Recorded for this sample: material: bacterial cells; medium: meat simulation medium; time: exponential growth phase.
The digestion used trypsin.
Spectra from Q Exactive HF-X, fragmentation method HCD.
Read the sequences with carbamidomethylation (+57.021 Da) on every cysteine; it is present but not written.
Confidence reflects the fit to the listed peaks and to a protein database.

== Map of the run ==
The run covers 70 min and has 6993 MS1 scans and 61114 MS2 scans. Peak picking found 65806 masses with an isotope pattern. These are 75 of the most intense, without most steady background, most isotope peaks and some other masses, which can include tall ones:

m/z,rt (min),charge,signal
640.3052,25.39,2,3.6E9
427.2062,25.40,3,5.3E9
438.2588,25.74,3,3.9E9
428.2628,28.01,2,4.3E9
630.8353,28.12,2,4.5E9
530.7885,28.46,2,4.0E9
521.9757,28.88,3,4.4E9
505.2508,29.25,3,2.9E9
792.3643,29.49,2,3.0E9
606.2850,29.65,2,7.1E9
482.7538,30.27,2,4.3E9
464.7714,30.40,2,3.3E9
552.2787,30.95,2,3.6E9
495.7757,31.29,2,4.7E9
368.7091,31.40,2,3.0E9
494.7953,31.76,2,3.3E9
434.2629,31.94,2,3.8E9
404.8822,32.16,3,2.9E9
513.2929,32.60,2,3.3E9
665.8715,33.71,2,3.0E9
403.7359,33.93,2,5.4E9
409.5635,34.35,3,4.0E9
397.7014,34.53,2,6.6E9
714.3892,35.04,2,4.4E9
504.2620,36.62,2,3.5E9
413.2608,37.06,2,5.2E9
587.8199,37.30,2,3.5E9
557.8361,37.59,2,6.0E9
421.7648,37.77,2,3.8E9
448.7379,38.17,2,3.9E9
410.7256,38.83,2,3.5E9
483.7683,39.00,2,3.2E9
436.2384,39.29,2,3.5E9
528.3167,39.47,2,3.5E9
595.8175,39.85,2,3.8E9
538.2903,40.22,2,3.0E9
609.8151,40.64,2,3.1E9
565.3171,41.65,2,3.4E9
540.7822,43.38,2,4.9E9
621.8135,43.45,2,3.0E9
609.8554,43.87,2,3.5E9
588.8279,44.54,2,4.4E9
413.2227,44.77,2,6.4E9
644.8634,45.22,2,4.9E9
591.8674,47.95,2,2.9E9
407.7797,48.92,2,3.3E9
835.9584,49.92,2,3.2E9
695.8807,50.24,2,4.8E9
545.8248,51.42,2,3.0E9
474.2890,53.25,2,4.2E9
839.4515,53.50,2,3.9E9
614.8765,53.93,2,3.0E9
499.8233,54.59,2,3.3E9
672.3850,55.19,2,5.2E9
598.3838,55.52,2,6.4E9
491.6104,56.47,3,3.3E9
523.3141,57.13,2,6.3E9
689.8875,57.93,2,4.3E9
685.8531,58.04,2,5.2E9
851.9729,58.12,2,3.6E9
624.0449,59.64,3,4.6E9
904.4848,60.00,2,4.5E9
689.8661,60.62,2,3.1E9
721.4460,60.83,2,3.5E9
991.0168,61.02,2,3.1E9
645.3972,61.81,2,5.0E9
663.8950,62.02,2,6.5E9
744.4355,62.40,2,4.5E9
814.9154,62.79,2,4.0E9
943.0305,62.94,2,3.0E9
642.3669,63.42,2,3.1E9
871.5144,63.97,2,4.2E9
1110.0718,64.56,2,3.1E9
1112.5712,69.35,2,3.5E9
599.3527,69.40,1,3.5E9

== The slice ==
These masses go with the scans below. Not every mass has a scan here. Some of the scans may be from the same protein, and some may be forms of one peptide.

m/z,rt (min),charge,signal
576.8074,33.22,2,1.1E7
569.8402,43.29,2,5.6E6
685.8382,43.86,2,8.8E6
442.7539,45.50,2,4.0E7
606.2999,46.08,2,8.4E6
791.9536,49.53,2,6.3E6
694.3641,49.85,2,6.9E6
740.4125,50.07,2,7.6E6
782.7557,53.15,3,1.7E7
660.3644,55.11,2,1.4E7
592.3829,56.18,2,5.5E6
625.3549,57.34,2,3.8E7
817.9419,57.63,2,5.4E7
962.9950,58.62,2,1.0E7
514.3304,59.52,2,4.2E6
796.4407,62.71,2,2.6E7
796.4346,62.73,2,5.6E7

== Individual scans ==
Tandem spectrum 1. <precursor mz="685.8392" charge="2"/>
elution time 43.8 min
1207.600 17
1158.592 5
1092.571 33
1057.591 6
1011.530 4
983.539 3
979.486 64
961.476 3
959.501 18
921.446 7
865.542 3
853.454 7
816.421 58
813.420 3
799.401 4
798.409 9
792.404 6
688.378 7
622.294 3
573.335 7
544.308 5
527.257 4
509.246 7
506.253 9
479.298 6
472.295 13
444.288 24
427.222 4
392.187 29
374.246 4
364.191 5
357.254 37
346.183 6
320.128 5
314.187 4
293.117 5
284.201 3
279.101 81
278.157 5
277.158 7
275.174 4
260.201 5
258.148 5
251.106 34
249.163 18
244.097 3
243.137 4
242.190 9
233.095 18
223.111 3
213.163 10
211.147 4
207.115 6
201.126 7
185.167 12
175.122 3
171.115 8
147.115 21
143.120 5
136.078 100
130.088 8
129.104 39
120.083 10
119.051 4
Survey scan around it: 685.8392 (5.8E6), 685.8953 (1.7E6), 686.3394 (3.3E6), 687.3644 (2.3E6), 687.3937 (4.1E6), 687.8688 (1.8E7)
Best candidate: YDLYENESPLK - high, 99%
Ion assignments:
1207.600 17 y10
1158.592 5 ?
1092.571 33 y9
1057.591 6 ?
1011.530 4 ?
983.539 3 ?
979.486 64 y8
961.476 3 y8-H2O
959.501 18 ?
921.446 7 ?
865.542 3 ?
853.454 7 ?
816.421 58 y7
813.420 3 ?
799.401 4 y7-NH3
798.409 9 y7-H2O
792.404 6 ?
688.378 7 ?
622.294 3 ?
573.335 7 y5
544.308 5 ?
527.257 4 ?
509.246 7 ?
506.253 9 ?
479.298 6 ?
472.295 13 ?
444.288 24 y4
427.222 4 internal ESPL
392.187 29 b3
374.246 4 ?
364.191 5 a3
357.254 37 y3
346.183 6 ?
320.128 5 ?
314.187 4 ?
293.117 5 internal YE
284.201 3 ?
279.101 81 b2
278.157 5 ?
277.158 7 internal LY
275.174 4 ?
260.201 5 y2
258.148 5 ?
251.106 34 a2
249.163 18 internal LY-CO
244.097 3 internal EN
243.137 4 ?
242.190 9 y2-H2O
233.095 18 ?
223.111 3 ?
213.163 10 ?
211.147 4 internal PL
207.115 6 ?
201.126 7 ?
185.167 12 ?
175.122 3 ?
171.115 8 ?
147.115 21 y1
143.120 5 ?
136.078 100 immonium Y
130.088 8 y1-NH3
129.104 39 y1-H2O
120.083 10 ?
119.051 4 ?

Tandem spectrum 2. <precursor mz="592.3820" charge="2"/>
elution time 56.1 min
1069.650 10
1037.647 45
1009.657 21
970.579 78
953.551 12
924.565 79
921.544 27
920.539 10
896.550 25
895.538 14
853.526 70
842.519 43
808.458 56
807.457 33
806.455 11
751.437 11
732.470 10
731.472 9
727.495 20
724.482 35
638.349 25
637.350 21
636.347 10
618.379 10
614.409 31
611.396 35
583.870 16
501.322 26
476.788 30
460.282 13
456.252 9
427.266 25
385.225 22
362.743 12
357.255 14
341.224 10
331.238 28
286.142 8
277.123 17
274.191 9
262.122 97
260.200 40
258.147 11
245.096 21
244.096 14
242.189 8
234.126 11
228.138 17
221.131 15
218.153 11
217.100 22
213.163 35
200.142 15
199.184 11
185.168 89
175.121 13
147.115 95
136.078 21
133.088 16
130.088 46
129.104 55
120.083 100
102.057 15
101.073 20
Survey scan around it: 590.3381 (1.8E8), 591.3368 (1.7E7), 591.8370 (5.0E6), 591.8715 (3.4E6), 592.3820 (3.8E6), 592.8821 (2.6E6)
Best candidate: RLDLLIEALK - high, 99%
Ion assignments:
1069.650 10 ?
1037.647 45 b9
1009.657 21 a9
970.579 78 ?
953.551 12 ?
924.565 79 b8
921.544 27 ?
920.539 10 ?
896.550 25 y8-H2O
895.538 14 ?
853.526 70 b7
842.519 43 ?
808.458 56 ?
807.457 33 ?
806.455 11 ?
751.437 11 ?
732.470 10 ?
731.472 9 ?
727.495 20 ?
724.482 35 b6
638.349 25 ?
637.350 21 ?
636.347 10 ?
618.379 10 ?
614.409 31 ?
611.396 35 b5
583.870 16 p-NH3++
501.322 26 ?
476.788 30 ?
460.282 13 y4
456.252 9 ?
427.266 25 b7++
385.225 22 b3
362.743 12 b6++
357.255 14 ?
341.224 10 ?
331.238 28 y3
286.142 8 ?
277.123 17 ?
274.191 9 ?
262.122 97 ?
260.200 40 y2
258.147 11 ?
245.096 21 ?
244.096 14 ?
242.189 8 y2-H2O
234.126 11 ?
228.138 17 ?
221.131 15 ?
218.153 11 ?
217.100 22 ?
213.163 35 ?
200.142 15 ?
199.184 11 ?
185.168 89 ?
175.121 13 ?
147.115 95 y1
136.078 21 ?
133.088 16 ?
130.088 46 y1-NH3
129.104 55 y1-H2O
120.083 100 ?
102.057 15 immonium E
101.073 20 ?
Apparently also in the isolation window: IVQDILNIVR, charge 2, m/z 591.87; its peaks: 175.121 -> y1 | 213.163 -> b2 | 274.191 -> y2 | 341.224 -> b3 | 456.252 -> b4 | 501.322 -> y4 | 614.409 -> y5 | 727.495 -> y6 | 842.519 -> y7 | 970.579 -> y8 | 1069.650 -> y9

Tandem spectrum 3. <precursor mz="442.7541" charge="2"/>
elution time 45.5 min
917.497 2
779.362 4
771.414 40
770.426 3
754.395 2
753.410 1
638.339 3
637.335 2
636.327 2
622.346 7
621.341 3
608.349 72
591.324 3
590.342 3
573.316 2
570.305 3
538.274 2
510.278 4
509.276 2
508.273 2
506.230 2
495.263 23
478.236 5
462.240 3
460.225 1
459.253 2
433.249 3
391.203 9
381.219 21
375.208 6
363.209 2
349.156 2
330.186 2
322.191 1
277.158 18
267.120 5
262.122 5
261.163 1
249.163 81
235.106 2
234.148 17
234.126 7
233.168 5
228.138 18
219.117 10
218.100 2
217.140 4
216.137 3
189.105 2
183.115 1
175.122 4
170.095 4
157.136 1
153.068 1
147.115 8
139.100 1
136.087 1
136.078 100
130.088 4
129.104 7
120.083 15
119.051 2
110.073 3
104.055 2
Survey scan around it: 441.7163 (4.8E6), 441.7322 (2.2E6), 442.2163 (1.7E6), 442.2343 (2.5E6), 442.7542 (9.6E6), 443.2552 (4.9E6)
Best candidate: LYLNFSK - high, 99%
Ion assignments:
917.497 2 ?
779.362 4 ?
771.414 40 y6
770.426 3 ?
754.395 2 y6-NH3
753.410 1 y6-H2O
638.339 3 ?
637.335 2 ?
636.327 2 ?
622.346 7 ?
621.341 3 ?
608.349 72 y5
591.324 3 y5-NH3
590.342 3 y5-H2O
573.316 2 ?
570.305 3 ?
538.274 2 internal YLNF
510.278 4 ?
509.276 2 ?
508.273 2 ?
506.230 2 ?
495.263 23 y4
478.236 5 y4-NH3
462.240 3 internal LNFS
460.225 1 ?
459.253 2 ?
433.249 3 ?
391.203 9 internal YLN
381.219 21 y3
375.208 6 internal LNF
363.209 2 y3-H2O
349.156 2 internal NFS
330.186 2 ?
322.191 1 ?
277.158 18 b2
267.120 5 ?
262.122 5 internal NF
261.163 1 ?
249.163 81 a2
235.106 2 ?
234.148 17 y2
234.126 7 internal NF-CO
233.168 5 ?
228.138 18 internal LN
219.117 10 ?
218.100 2 ?
217.140 4 ?
216.137 3 y2-H2O
189.105 2 ?
183.115 1 ?
175.122 4 ?
170.095 4 ?
157.136 1 ?
153.068 1 ?
147.115 8 y1
139.100 1 ?
136.087 1 ?
136.078 100 immonium Y
130.088 4 y1-NH3
129.104 7 y1-H2O
120.083 15 immonium F
119.051 2 ?
110.073 3 ?
104.055 2 ?

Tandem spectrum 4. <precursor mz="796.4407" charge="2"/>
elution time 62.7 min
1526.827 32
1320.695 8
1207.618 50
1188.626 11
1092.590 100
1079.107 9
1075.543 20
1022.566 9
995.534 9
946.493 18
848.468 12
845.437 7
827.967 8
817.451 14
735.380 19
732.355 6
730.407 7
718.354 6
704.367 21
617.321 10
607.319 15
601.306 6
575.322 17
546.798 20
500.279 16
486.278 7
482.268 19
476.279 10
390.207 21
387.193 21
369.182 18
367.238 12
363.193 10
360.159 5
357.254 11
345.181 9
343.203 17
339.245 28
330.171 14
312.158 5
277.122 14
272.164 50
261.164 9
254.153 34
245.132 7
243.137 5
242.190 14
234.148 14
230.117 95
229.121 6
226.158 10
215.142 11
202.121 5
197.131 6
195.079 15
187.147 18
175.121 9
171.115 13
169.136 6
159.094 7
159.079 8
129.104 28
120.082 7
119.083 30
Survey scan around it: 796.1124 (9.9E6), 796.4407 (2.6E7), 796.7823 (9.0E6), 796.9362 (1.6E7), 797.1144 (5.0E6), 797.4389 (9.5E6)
Best candidate: LGTIDPFIQMIESK - fairly high, 90%
Ion assignments:
1526.827 32 ?
1320.695 8 y11
1207.618 50 y10
1188.626 11 ?
1092.590 100 y9
1079.107 9 ?
1075.543 20 ?
1022.566 9 ?
995.534 9 y8
946.493 18 ?
848.468 12 y7
845.437 7 ?
827.967 8 ?
817.451 14 ?
735.380 19 y6
732.355 6 ?
730.407 7 internal PFIQMI
718.354 6 y6-NH3
704.367 21 ?
617.321 10 internal PFIQM
607.319 15 y5
601.306 6 ?
575.322 17 ?
546.798 20 y9++
500.279 16 b5
486.278 7 internal PFIQ
482.268 19 b5-H2O
476.279 10 y4
390.207 21 ?
387.193 21 internal GTID
369.182 18 ?
367.238 12 b4-H2O
363.193 10 y3
360.159 5 internal DPF
357.254 11 ?
345.181 9 y3-H2O
343.203 17 ?
339.245 28 ?
330.171 14 internal TID
312.158 5 internal TID-H2O
277.122 14 ?
272.164 50 b3
261.164 9 internal FI
254.153 34 b3-H2O
245.132 7 internal PF
243.137 5 internal IE
242.190 14 ?
234.148 14 y2
230.117 95 ?
229.121 6 internal ID
226.158 10 ?
215.142 11 internal TI
202.121 5 ?
197.131 6 internal TI-H2O
195.079 15 ?
187.147 18 internal TI-CO
175.121 9 ?
171.115 13 b2
169.136 6 ?
159.094 7 ?
159.079 8 internal GT
129.104 28 y1-H2O
120.082 7 immonium F
119.083 30 ?

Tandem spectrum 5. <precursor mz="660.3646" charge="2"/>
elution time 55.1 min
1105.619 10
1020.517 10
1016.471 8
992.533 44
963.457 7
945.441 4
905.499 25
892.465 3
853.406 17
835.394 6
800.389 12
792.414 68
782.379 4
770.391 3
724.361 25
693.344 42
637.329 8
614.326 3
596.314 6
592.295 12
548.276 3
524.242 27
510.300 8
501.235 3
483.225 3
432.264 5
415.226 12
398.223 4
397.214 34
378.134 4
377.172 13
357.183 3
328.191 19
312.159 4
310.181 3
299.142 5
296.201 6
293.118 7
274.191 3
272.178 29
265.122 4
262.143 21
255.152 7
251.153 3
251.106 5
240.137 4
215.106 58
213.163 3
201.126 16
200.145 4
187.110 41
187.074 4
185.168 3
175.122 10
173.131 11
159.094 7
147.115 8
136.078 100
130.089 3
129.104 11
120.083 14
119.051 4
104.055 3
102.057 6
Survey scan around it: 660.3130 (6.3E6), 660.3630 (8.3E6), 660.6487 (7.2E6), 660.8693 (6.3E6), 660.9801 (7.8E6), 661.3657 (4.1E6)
Best candidate: DVLSIVTCSAVR - high, 99%
Ion assignments:
1105.619 10 y10
1020.517 10 ?
1016.471 8 ?
992.533 44 y9
963.457 7 ?
945.441 4 ?
905.499 25 y8
892.465 3 ?
853.406 17 ?
835.394 6 ?
800.389 12 ?
792.414 68 y7
782.379 4 ?
770.391 3 ?
724.361 25 ?
693.344 42 y6
637.329 8 ?
614.326 3 ?
596.314 6 ?
592.295 12 y5
548.276 3 ?
524.242 27 ?
510.300 8 b5-H2O
501.235 3 ?
483.225 3 ?
432.264 5 y4
415.226 12 b4
398.223 4 ?
397.214 34 b4-H2O
378.134 4 ?
377.172 13 ?
357.183 3 ?
328.191 19 b3
312.159 4 ?
310.181 3 b3-H2O
299.142 5 ?
296.201 6 ?
293.118 7 ?
274.191 3 y2
272.178 29 ?
265.122 4 ?
262.143 21 ?
255.152 7 ?
251.153 3 ?
251.106 5 ?
240.137 4 ?
215.106 58 b2
213.163 3 internal VL
201.126 16 internal LS
200.145 4 ?
187.110 41 a2
187.074 4 ?
185.168 3 internal VL-CO
175.122 10 y1
173.131 11 internal LS-CO
159.094 7 ?
147.115 8 ?
136.078 100 ?
130.089 3 ?
129.104 11 ?
120.083 14 ?
119.051 4 ?
104.055 3 ?
102.057 6 ?
Apparently also in the isolation window: EKENIADYYESIFDDK, charge 3, m/z 660.31; its peaks: 147.115 -> y1 | 262.143 -> y2 | 377.172 -> y3 | 501.235 -> b4 | 524.242 -> y4 | 614.326 -> b5 | 637.329 -> y5 | 724.361 -> y6 | 800.389 -> b7 | 853.406 -> y7 | 963.457 -> b8 | 1016.471 -> y8

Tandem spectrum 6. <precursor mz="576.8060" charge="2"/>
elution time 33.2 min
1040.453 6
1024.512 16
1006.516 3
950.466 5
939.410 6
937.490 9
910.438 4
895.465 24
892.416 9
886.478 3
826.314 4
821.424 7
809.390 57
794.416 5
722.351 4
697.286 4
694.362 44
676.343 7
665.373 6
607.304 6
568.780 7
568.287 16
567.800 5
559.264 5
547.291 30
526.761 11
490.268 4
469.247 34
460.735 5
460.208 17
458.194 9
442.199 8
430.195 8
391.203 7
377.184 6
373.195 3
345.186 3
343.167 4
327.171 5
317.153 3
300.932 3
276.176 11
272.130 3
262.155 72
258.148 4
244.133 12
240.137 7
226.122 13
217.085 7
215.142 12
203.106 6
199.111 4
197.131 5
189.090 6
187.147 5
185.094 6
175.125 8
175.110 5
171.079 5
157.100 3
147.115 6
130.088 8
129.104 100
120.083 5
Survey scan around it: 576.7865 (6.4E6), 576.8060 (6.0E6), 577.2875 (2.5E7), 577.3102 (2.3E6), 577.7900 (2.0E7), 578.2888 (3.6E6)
Best candidate: KETETIFER - high, 99%
Ion assignments:
1040.453 6 ?
1024.512 16 y8
1006.516 3 ?
950.466 5 ?
939.410 6 ?
937.490 9 ?
910.438 4 ?
895.465 24 y7
892.416 9 ?
886.478 3 ?
826.314 4 ?
821.424 7 ?
809.390 57 ?
794.416 5 y6
722.351 4 ?
697.286 4 ?
694.362 44 ?
676.343 7 ?
665.373 6 y5
607.304 6 ?
568.780 7 ?
568.287 16 ?
567.800 5 p-H2O++
559.264 5 ?
547.291 30 y4-NH3
526.761 11 ?
490.268 4 ?
469.247 34 ?
460.735 5 ?
460.208 17 ?
458.194 9 ?
442.199 8 ?
430.195 8 ?
391.203 7 ?
377.184 6 ?
373.195 3 ?
345.186 3 ?
343.167 4 ?
327.171 5 ?
317.153 3 ?
300.932 3 ?
276.176 11 ?
272.130 3 ?
262.155 72 ?
258.148 4 b2
244.133 12 ?
240.137 7 b2-H2O
226.122 13 ?
217.085 7 ?
215.142 12 ?
203.106 6 ?
199.111 4 ?
197.131 5 ?
189.090 6 ?
187.147 5 ?
185.094 6 ?
175.125 8 ?
175.110 5 ?
171.079 5 ?
157.100 3 ?
147.115 6 ?
130.088 8 ?
129.104 100 ?
120.083 5 immonium F

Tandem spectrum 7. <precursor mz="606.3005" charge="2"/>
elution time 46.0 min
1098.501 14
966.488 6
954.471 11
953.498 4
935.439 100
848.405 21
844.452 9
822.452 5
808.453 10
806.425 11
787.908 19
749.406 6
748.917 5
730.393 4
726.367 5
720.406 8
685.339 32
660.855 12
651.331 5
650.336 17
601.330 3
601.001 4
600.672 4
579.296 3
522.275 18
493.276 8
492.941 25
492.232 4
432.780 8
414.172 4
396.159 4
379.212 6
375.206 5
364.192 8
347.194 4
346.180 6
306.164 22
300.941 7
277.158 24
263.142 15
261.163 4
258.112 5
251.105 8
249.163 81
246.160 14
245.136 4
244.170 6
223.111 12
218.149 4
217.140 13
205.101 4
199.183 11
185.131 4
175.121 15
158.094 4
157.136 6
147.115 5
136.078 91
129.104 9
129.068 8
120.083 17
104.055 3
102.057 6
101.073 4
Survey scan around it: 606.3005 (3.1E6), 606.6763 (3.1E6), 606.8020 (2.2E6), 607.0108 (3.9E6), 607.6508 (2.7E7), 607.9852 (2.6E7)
Best candidate: LYSYYFEAR - high, 99%
Ion assignments:
1098.501 14 y8
966.488 6 ?
954.471 11 ?
953.498 4 ?
935.439 100 y7
848.405 21 y6
844.452 9 ?
822.452 5 ?
808.453 10 ?
806.425 11 ?
787.908 19 ?
749.406 6 ?
748.917 5 ?
730.393 4 ?
726.367 5 ?
720.406 8 ?
685.339 32 y5
660.855 12 ?
651.331 5 ?
650.336 17 ?
601.330 3 ?
601.001 4 ?
600.672 4 ?
579.296 3 ?
522.275 18 y4
493.276 8 ?
492.941 25 ?
492.232 4 ?
432.780 8 ?
414.172 4 internal YSY
396.159 4 internal YSY-H2O
379.212 6 ?
375.206 5 y3
364.192 8 b3
347.194 4 ?
346.180 6 b3-H2O
306.164 22 ?
300.941 7 ?
277.158 24 b2
263.142 15 ?
261.163 4 ?
258.112 5 ?
251.105 8 internal YS
249.163 81 a2
246.160 14 y2
245.136 4 ?
244.170 6 ?
223.111 12 internal YS-CO
218.149 4 ?
217.140 13 ?
205.101 4 ?
199.183 11 ?
185.131 4 ?
175.121 15 y1
158.094 4 y1-NH3
157.136 6 ?
147.115 5 ?
136.078 91 immonium Y
129.104 9 ?
129.068 8 ?
120.083 17 immonium F
104.055 3 ?
102.057 6 immonium E
101.073 4 ?

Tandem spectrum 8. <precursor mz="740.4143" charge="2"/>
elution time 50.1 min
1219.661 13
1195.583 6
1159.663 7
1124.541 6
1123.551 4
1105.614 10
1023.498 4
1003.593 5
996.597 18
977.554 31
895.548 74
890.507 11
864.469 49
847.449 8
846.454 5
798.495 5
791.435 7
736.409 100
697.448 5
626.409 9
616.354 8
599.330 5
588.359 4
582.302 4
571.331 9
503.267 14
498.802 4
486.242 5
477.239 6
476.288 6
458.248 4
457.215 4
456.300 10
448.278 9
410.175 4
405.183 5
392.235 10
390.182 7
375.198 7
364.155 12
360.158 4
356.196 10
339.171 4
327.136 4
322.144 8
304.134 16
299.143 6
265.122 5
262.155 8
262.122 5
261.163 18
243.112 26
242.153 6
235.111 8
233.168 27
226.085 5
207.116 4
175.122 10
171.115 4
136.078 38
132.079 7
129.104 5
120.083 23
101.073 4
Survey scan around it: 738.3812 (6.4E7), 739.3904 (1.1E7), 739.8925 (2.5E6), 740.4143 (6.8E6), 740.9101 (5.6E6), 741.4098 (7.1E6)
Best candidate: LFNQLQPYTISR - high, 99%
Ion assignments:
1219.661 13 y10
1195.583 6 ?
1159.663 7 ?
1124.541 6 ?
1123.551 4 ?
1105.614 10 y9
1023.498 4 ?
1003.593 5 ?
996.597 18 ?
977.554 31 y8
895.548 74 ?
890.507 11 ?
864.469 49 y7
847.449 8 y7-NH3
846.454 5 y7-H2O
798.495 5 ?
791.435 7 ?
736.409 100 y6
697.448 5 ?
626.409 9 ?
616.354 8 b5
599.330 5 b5-NH3
588.359 4 a5
582.302 4 ?
571.331 9 ?
503.267 14 b4
498.802 4 ?
486.242 5 b4-NH3
477.239 6 ?
476.288 6 y4
458.248 4 ?
457.215 4 ?
456.300 10 ?
448.278 9 ?
410.175 4 ?
405.183 5 ?
392.235 10 ?
390.182 7 internal FNQ
375.198 7 ?
364.155 12 ?
360.158 4 ?
356.196 10 internal NQL
339.171 4 ?
327.136 4 ?
322.144 8 ?
304.134 16 ?
299.143 6 ?
265.122 5 internal YT
262.155 8 y2
262.122 5 internal FN
261.163 18 b2
243.112 26 internal NQ
242.153 6 internal QL
235.111 8 ?
233.168 27 a2
226.085 5 ?
207.116 4 ?
175.122 10 y1
171.115 4 ?
136.078 38 immonium Y
132.079 7 ?
129.104 5 ?
120.083 23 immonium F
101.073 4 immonium Q
Apparently also in the isolation window: ASYYTPTAGLPALR, charge 2, m/z 740.90; its peaks: 322.144 -> b3 | 456.300 -> y4 | 626.409 -> y6 | 697.448 -> y7 | 798.495 -> y8 | 895.548 -> y9 | 996.597 -> y10 | 1159.663 -> y11

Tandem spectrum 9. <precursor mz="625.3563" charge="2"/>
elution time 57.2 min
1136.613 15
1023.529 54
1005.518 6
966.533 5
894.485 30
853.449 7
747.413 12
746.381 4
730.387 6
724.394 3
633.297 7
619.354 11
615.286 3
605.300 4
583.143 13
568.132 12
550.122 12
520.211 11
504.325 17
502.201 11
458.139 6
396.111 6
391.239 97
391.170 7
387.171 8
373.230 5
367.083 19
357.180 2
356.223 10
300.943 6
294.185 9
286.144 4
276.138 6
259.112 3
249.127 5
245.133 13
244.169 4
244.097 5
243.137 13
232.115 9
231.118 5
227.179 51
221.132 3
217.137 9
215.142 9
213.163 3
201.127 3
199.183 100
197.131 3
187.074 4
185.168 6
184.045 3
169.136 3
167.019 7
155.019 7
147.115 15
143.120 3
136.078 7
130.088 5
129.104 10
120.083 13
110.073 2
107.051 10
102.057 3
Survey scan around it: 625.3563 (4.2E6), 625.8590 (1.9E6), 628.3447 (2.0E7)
Best candidate: ILEFQDIPFK - high, 99%
Ion assignments:
1136.613 15 y9
1023.529 54 y8
1005.518 6 y8-H2O
966.533 5 ?
894.485 30 y7
853.449 7 ?
747.413 12 y6
746.381 4 b6
730.387 6 y6-NH3
724.394 3 ?
633.297 7 ?
619.354 11 y5
615.286 3 ?
605.300 4 ?
583.143 13 ?
568.132 12 ?
550.122 12 ?
520.211 11 internal EFQD
504.325 17 y4
502.201 11 ?
458.139 6 ?
396.111 6 ?
391.239 97 y3
391.170 7 ?
387.171 8 ?
373.230 5 y3-H2O
367.083 19 ?
357.180 2 internal QDI
356.223 10 b3
300.943 6 ?
294.185 9 y2
286.144 4 ?
276.138 6 internal FQ
259.112 3 ?
249.127 5 ?
245.133 13 internal PF
244.169 4 ?
244.097 5 internal QD
243.137 13 internal LE
232.115 9 ?
231.118 5 ?
227.179 51 b2
221.132 3 ?
217.137 9 internal PF-CO
215.142 9 internal LE-CO
213.163 3 ?
201.127 3 ?
199.183 100 a2
197.131 3 ?
187.074 4 ?
185.168 6 ?
184.045 3 ?
169.136 3 ?
167.019 7 ?
155.019 7 ?
147.115 15 y1
143.120 3 ?
136.078 7 ?
130.088 5 y1-NH3
129.104 10 y1-H2O
120.083 13 immonium F
110.073 2 ?
107.051 10 ?
102.057 3 immonium E

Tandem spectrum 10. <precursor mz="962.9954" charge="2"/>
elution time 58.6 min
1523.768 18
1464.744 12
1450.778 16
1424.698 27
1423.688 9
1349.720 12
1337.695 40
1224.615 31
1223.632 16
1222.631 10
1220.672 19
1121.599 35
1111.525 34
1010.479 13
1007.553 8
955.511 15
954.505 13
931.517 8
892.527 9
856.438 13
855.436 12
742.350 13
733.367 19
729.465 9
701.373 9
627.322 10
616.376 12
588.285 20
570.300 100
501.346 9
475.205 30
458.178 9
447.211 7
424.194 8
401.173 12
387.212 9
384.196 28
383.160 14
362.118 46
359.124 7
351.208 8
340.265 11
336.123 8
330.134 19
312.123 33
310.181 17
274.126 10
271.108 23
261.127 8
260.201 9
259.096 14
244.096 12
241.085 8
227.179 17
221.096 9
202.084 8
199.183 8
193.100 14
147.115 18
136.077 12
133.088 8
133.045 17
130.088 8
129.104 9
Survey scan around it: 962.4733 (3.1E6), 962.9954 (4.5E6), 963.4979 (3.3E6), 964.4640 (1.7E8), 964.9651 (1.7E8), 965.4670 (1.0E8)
Best candidate: SNCLILLTNYYPYYK - high, 99%
Ion assignments:
1523.768 18 ?
1464.744 12 ?
1450.778 16 y11
1424.698 27 ?
1423.688 9 ?
1349.720 12 ?
1337.695 40 y10
1224.615 31 y9
1223.632 16 ?
1222.631 10 ?
1220.672 19 ?
1121.599 35 ?
1111.525 34 y8
1010.479 13 y7
1007.553 8 ?
955.511 15 ?
954.505 13 ?
931.517 8 ?
892.527 9 ?
856.438 13 ?
855.436 12 ?
742.350 13 ?
733.367 19 y5
729.465 9 ?
701.373 9 b6
627.322 10 ?
616.376 12 ?
588.285 20 b5
570.300 100 y4
501.346 9 ?
475.205 30 b4
458.178 9 b4-NH3
447.211 7 a4
424.194 8 internal YYP
401.173 12 ?
387.212 9 internal CLI
384.196 28 ?
383.160 14 ?
362.118 46 b3
359.124 7 ?
351.208 8 ?
340.265 11 internal LIL
336.123 8 ?
330.134 19 ?
312.123 33 ?
310.181 17 y2
274.126 10 internal CL
271.108 23 ?
261.127 8 internal YP
260.201 9 ?
259.096 14 ?
244.096 12 ?
241.085 8 ?
227.179 17 internal LI
221.096 9 ?
202.084 8 b2
199.183 8 internal LI-CO
193.100 14 ?
147.115 18 y1
136.077 12 immonium Y
133.088 8 ?
133.045 17 immonium C(cam)
130.088 8 y1-NH3
129.104 9 y1-H2O

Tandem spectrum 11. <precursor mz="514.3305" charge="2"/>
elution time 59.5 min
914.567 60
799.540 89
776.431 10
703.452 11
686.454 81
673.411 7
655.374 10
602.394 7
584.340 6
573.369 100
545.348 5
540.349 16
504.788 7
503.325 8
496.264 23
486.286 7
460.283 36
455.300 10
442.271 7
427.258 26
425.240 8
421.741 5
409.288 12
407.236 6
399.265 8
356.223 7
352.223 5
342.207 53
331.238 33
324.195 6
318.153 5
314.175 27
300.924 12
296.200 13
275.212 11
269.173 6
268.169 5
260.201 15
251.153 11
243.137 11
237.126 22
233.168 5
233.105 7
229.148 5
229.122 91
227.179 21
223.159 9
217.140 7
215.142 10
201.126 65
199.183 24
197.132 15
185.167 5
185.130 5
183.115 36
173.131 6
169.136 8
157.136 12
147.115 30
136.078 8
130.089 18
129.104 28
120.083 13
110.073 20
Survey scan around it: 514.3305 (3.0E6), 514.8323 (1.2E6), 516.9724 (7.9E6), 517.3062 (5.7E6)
Compared with scan 2, the neutral mass is about 156.10 Da lighter. Shared peaks include scan 2's y1, y2, y3 and y4. Shifted by that mass: that scan's b3 to 229.122 (b2 here).
Best candidate: LDLLIEALK - high, 99%
Ion assignments:
914.567 60 y8
799.540 89 y7
776.431 10 ?
703.452 11 ?
686.454 81 y6
673.411 7 ?
655.374 10 ?
602.394 7 ?
584.340 6 ?
573.369 100 y5
545.348 5 ?
540.349 16 ?
504.788 7 ?
503.325 8 ?
496.264 23 ?
486.286 7 ?
460.283 36 y4
455.300 10 ?
442.271 7 y4-H2O
427.258 26 internal LIEA
425.240 8 ?
421.741 5 ?
409.288 12 ?
407.236 6 ?
399.265 8 ?
356.223 7 internal LIE
352.223 5 ?
342.207 53 b3
331.238 33 y3
324.195 6 b3-H2O
318.153 5 ?
314.175 27 internal IEA
300.924 12 ?
296.200 13 ?
275.212 11 ?
269.173 6 ?
268.169 5 ?
260.201 15 y2
251.153 11 ?
243.137 11 internal IE
237.126 22 ?
233.168 5 ?
233.105 7 ?
229.148 5 ?
229.122 91 b2
227.179 21 internal LL
223.159 9 ?
217.140 7 ?
215.142 10 internal IE-CO
201.126 65 a2
199.183 24 internal LL-CO
197.132 15 ?
185.167 5 ?
185.130 5 internal AL
183.115 36 ?
173.131 6 ?
169.136 8 ?
157.136 12 internal AL-CO
147.115 30 y1
136.078 8 ?
130.089 18 y1-NH3
129.104 28 y1-H2O
120.083 13 ?
110.073 20 ?

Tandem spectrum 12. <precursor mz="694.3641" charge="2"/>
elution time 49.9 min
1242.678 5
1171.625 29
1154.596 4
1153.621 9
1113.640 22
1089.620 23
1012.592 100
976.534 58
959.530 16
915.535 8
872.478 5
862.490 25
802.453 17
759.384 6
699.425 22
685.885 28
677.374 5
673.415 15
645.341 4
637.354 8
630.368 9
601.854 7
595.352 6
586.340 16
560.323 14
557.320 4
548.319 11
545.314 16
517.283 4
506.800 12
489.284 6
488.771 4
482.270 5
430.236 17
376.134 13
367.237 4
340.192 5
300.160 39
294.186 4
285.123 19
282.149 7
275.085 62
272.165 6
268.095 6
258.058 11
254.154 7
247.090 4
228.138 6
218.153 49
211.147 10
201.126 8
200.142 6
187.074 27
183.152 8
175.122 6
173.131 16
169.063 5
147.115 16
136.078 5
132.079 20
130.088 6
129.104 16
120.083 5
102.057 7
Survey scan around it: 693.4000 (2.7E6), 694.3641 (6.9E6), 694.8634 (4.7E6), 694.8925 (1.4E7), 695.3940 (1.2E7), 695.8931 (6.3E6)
Best candidate: NCTPLEIANSIR - high, 99%
Ion assignments:
1242.678 5 ?
1171.625 29 ?
1154.596 4 ?
1153.621 9 ?
1113.640 22 y10
1089.620 23 ?
1012.592 100 y9
976.534 58 ?
959.530 16 ?
915.535 8 y8
872.478 5 ?
862.490 25 ?
802.453 17 y7
759.384 6 ?
699.425 22 ?
685.885 28 ?
677.374 5 ?
673.415 15 y6
645.341 4 ?
637.354 8 ?
630.368 9 ?
601.854 7 ?
595.352 6 ?
586.340 16 ?
560.323 14 y5
557.320 4 y10++
548.319 11 y10-H2O++
545.314 16 ?
517.283 4 ?
506.800 12 y9++
489.284 6 y4
488.771 4 ?
482.270 5 ?
430.236 17 ?
376.134 13 b3
367.237 4 ?
340.192 5 internal PLE
300.160 39 ?
294.186 4 ?
285.123 19 ?
282.149 7 ?
275.085 62 b2
272.165 6 ?
268.095 6 ?
258.058 11 b2-NH3
254.154 7 ?
247.090 4 a2
228.138 6 ?
218.153 49 ?
211.147 10 ?
201.126 8 ?
200.142 6 ?
187.074 27 ?
183.152 8 ?
175.122 6 y1
173.131 16 ?
169.063 5 ?
147.115 16 ?
136.078 5 ?
132.079 20 ?
130.088 6 ?
129.104 16 ?
120.083 5 ?
102.057 7 immonium E
Apparently also in the isolation window: EGLLNYLRPDAK, charge 2, m/z 694.89; its peaks: 147.115 -> y1 | 187.074 -> b2 | 218.153 -> y2 | 300.160 -> b3 | 430.236 -> y4 | 586.340 -> y5 | 699.425 -> y6 | 862.490 -> y7 | 976.534 -> y8 | 1089.620 -> y9 | 1171.625 -> b10

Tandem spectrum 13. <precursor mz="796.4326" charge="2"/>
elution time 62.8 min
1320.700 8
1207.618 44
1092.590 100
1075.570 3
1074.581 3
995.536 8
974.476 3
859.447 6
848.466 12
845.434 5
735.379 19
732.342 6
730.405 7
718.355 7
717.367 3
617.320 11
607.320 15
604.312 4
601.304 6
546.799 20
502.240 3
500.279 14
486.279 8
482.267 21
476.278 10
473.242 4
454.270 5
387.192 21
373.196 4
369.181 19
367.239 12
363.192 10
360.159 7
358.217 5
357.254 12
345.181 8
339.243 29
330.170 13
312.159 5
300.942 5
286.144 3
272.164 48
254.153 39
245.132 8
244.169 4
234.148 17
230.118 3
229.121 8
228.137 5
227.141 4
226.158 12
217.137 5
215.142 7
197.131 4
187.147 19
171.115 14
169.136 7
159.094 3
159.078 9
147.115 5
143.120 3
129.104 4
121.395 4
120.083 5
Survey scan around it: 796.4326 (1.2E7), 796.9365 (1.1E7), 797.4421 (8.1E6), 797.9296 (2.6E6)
Same precursor as scan 4 and at about the same time. Shared peaks include that scan's y5, y6, y7, y8, y9, y9++, y10 and y11.
Best candidate: LGTIDPFIQMIESK - high, 99%
Ion assignments:
1320.700 8 y11
1207.618 44 y10
1092.590 100 y9
1075.570 3 y9-NH3
1074.581 3 y9-H2O
995.536 8 y8
974.476 3 ?
859.447 6 ?
848.466 12 y7
845.434 5 ?
735.379 19 y6
732.342 6 ?
730.405 7 internal PFIQMI
718.355 7 y6-NH3
717.367 3 y6-H2O
617.320 11 internal PFIQM
607.320 15 y5
604.312 4 y10++
601.304 6 ?
546.799 20 y9++
502.240 3 internal QMIE
500.279 14 b5
486.279 8 internal PFIQ
482.267 21 b5-H2O
476.278 10 y4
473.242 4 ?
454.270 5 ?
387.192 21 internal GTID
373.196 4 internal IQM
369.181 19 ?
367.239 12 b4-H2O
363.192 10 y3
360.159 7 internal DPF
358.217 5 internal PFI
357.254 12 ?
345.181 8 y3-H2O
339.243 29 ?
330.170 13 internal TID
312.159 5 internal TID-H2O
300.942 5 ?
286.144 3 ?
272.164 48 b3
254.153 39 b3-H2O
245.132 8 internal PF
244.169 4 a3
234.148 17 y2
230.118 3 ?
229.121 8 internal ID
228.137 5 ?
227.141 4 ?
226.158 12 ?
217.137 5 internal PF-CO
215.142 7 internal TI
197.131 4 internal TI-H2O
187.147 19 internal TI-CO
171.115 14 b2
169.136 7 ?
159.094 3 ?
159.078 9 internal GT
147.115 5 y1
143.120 3 a2
129.104 4 y1-H2O
121.395 4 ?
120.083 5 immonium F

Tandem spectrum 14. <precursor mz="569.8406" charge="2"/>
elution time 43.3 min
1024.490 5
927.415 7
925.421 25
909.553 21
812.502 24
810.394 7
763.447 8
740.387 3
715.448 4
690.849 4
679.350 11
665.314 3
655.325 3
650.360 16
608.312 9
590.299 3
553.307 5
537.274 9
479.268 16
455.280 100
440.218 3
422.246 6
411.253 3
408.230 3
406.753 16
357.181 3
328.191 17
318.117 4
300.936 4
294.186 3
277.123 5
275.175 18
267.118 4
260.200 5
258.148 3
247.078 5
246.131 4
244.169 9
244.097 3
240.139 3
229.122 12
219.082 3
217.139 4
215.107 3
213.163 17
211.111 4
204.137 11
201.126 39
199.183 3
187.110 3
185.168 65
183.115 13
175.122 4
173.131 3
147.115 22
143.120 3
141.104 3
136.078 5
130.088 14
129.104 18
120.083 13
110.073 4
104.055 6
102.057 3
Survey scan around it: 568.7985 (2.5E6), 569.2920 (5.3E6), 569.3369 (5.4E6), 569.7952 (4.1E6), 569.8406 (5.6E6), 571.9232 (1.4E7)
Best candidate: EVPPNVEIIK at M+1 - high, 99%
Ion assignments:
1024.490 5 ?
927.415 7 ?
925.421 25 ?
909.553 21 y8
812.502 24 y7
810.394 7 ?
763.447 8 ?
740.387 3 ?
715.448 4 y6
690.849 4 ?
679.350 11 ?
665.314 3 ?
655.325 3 ?
650.360 16 internal PPNVEI
608.312 9 ?
590.299 3 ?
553.307 5 internal PNVEI
537.274 9 b5
479.268 16 ?
455.280 100 y8++
440.218 3 internal PNVE
422.246 6 ?
411.253 3 ?
408.230 3 internal VPPN
406.753 16 y7++
357.181 3 ?
328.191 17 ?
318.117 4 ?
300.936 4 ?
294.186 3 internal VPP
277.123 5 ?
275.175 18 ?
267.118 4 ?
260.200 5 y2
258.148 3 ?
247.078 5 ?
246.131 4 ?
244.169 9 ?
244.097 3 ?
240.139 3 ?
229.122 12 b2
219.082 3 ?
217.139 4 ?
215.107 3 ?
213.163 17 ?
211.111 4 b2-H2O
204.137 11 ?
201.126 39 a2
199.183 3 ?
187.110 3 ?
185.168 65 ?
183.115 13 ?
175.122 4 ?
173.131 3 ?
147.115 22 y1
143.120 3 ?
141.104 3 ?
136.078 5 ?
130.088 14 y1-NH3
129.104 18 y1-H2O
120.083 13 ?
110.073 4 ?
104.055 6 ?
102.057 3 a1

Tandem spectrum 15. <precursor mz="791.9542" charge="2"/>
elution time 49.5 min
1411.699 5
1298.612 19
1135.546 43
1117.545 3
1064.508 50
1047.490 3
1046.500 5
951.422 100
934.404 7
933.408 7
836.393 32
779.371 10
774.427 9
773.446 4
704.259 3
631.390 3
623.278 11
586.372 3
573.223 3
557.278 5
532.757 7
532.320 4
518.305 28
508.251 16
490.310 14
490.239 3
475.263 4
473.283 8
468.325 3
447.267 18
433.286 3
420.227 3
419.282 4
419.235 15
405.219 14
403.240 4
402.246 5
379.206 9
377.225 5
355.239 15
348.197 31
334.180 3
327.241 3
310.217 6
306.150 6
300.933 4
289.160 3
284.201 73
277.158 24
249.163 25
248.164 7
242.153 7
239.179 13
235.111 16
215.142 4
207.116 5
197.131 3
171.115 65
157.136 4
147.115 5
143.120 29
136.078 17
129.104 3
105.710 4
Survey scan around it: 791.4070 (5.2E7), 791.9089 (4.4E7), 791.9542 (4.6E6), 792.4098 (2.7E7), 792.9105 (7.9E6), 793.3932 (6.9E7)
Best candidate: unknown

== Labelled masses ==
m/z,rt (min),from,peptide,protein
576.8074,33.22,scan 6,KETETIFER,Glycosyl transferase family 1 (A0A2R7ZYX0)
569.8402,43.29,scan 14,EVPPNVEIIK at M+1,Glycosyl transferase family 1 (A0A2R7ZYX0)
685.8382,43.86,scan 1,YDLYENESPLK,Glycosyl transferase family 1 (A0A2R7ZYX0)
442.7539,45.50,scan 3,LYLNFSK,Glycosyl transferase family 1 (A0A2R7ZYX0)
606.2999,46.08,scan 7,LYSYYFEAR,Glycosyl transferase family 1 (A0A2R7ZYX0)
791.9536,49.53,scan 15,unassigned,-
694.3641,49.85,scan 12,NCTPLEIANSIR,Glycosyl transferase family 1 (A0A2R7ZYX0)
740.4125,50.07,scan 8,LFNQLQPYTISR,Glycosyl transferase family 1 (A0A2R7ZYX0)
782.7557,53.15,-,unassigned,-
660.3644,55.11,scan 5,DVLSIVTCSAVR,Glycosyl transferase family 1 (A0A2R7ZYX0)
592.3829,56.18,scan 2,RLDLLIEALK,Glycosyl transferase family 1 (A0A2R7ZYX0)
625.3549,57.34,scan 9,ILEFQDIPFK,Glycosyl transferase family 1 (A0A2R7ZYX0)
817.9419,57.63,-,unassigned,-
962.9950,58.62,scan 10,SNCLILLTNYYPYYK,Glycosyl transferase family 1 (A0A2R7ZYX0)
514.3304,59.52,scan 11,LDLLIEALK,Glycosyl transferase family 1 (A0A2R7ZYX0)
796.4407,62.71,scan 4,LGTIDPFIQMIESK,Glycosyl transferase family 1 (A0A2R7ZYX0)
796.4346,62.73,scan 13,LGTIDPFIQMIESK,Glycosyl transferase family 1 (A0A2R7ZYX0)

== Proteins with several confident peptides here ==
- Scans 1, 2, 3, 4, 5, 6, 7, 8, 9, 10, 11, 12, 13 and 14: 13 peptides of Glycosyl transferase family 1 (CKN69_01955, A0A2R7ZYX0). These scans cover residues 2-16, 51-60, 93-110, 154-165, 169-179, 221-246, 250-269, 365-376 and 406-412 of its 418 residues.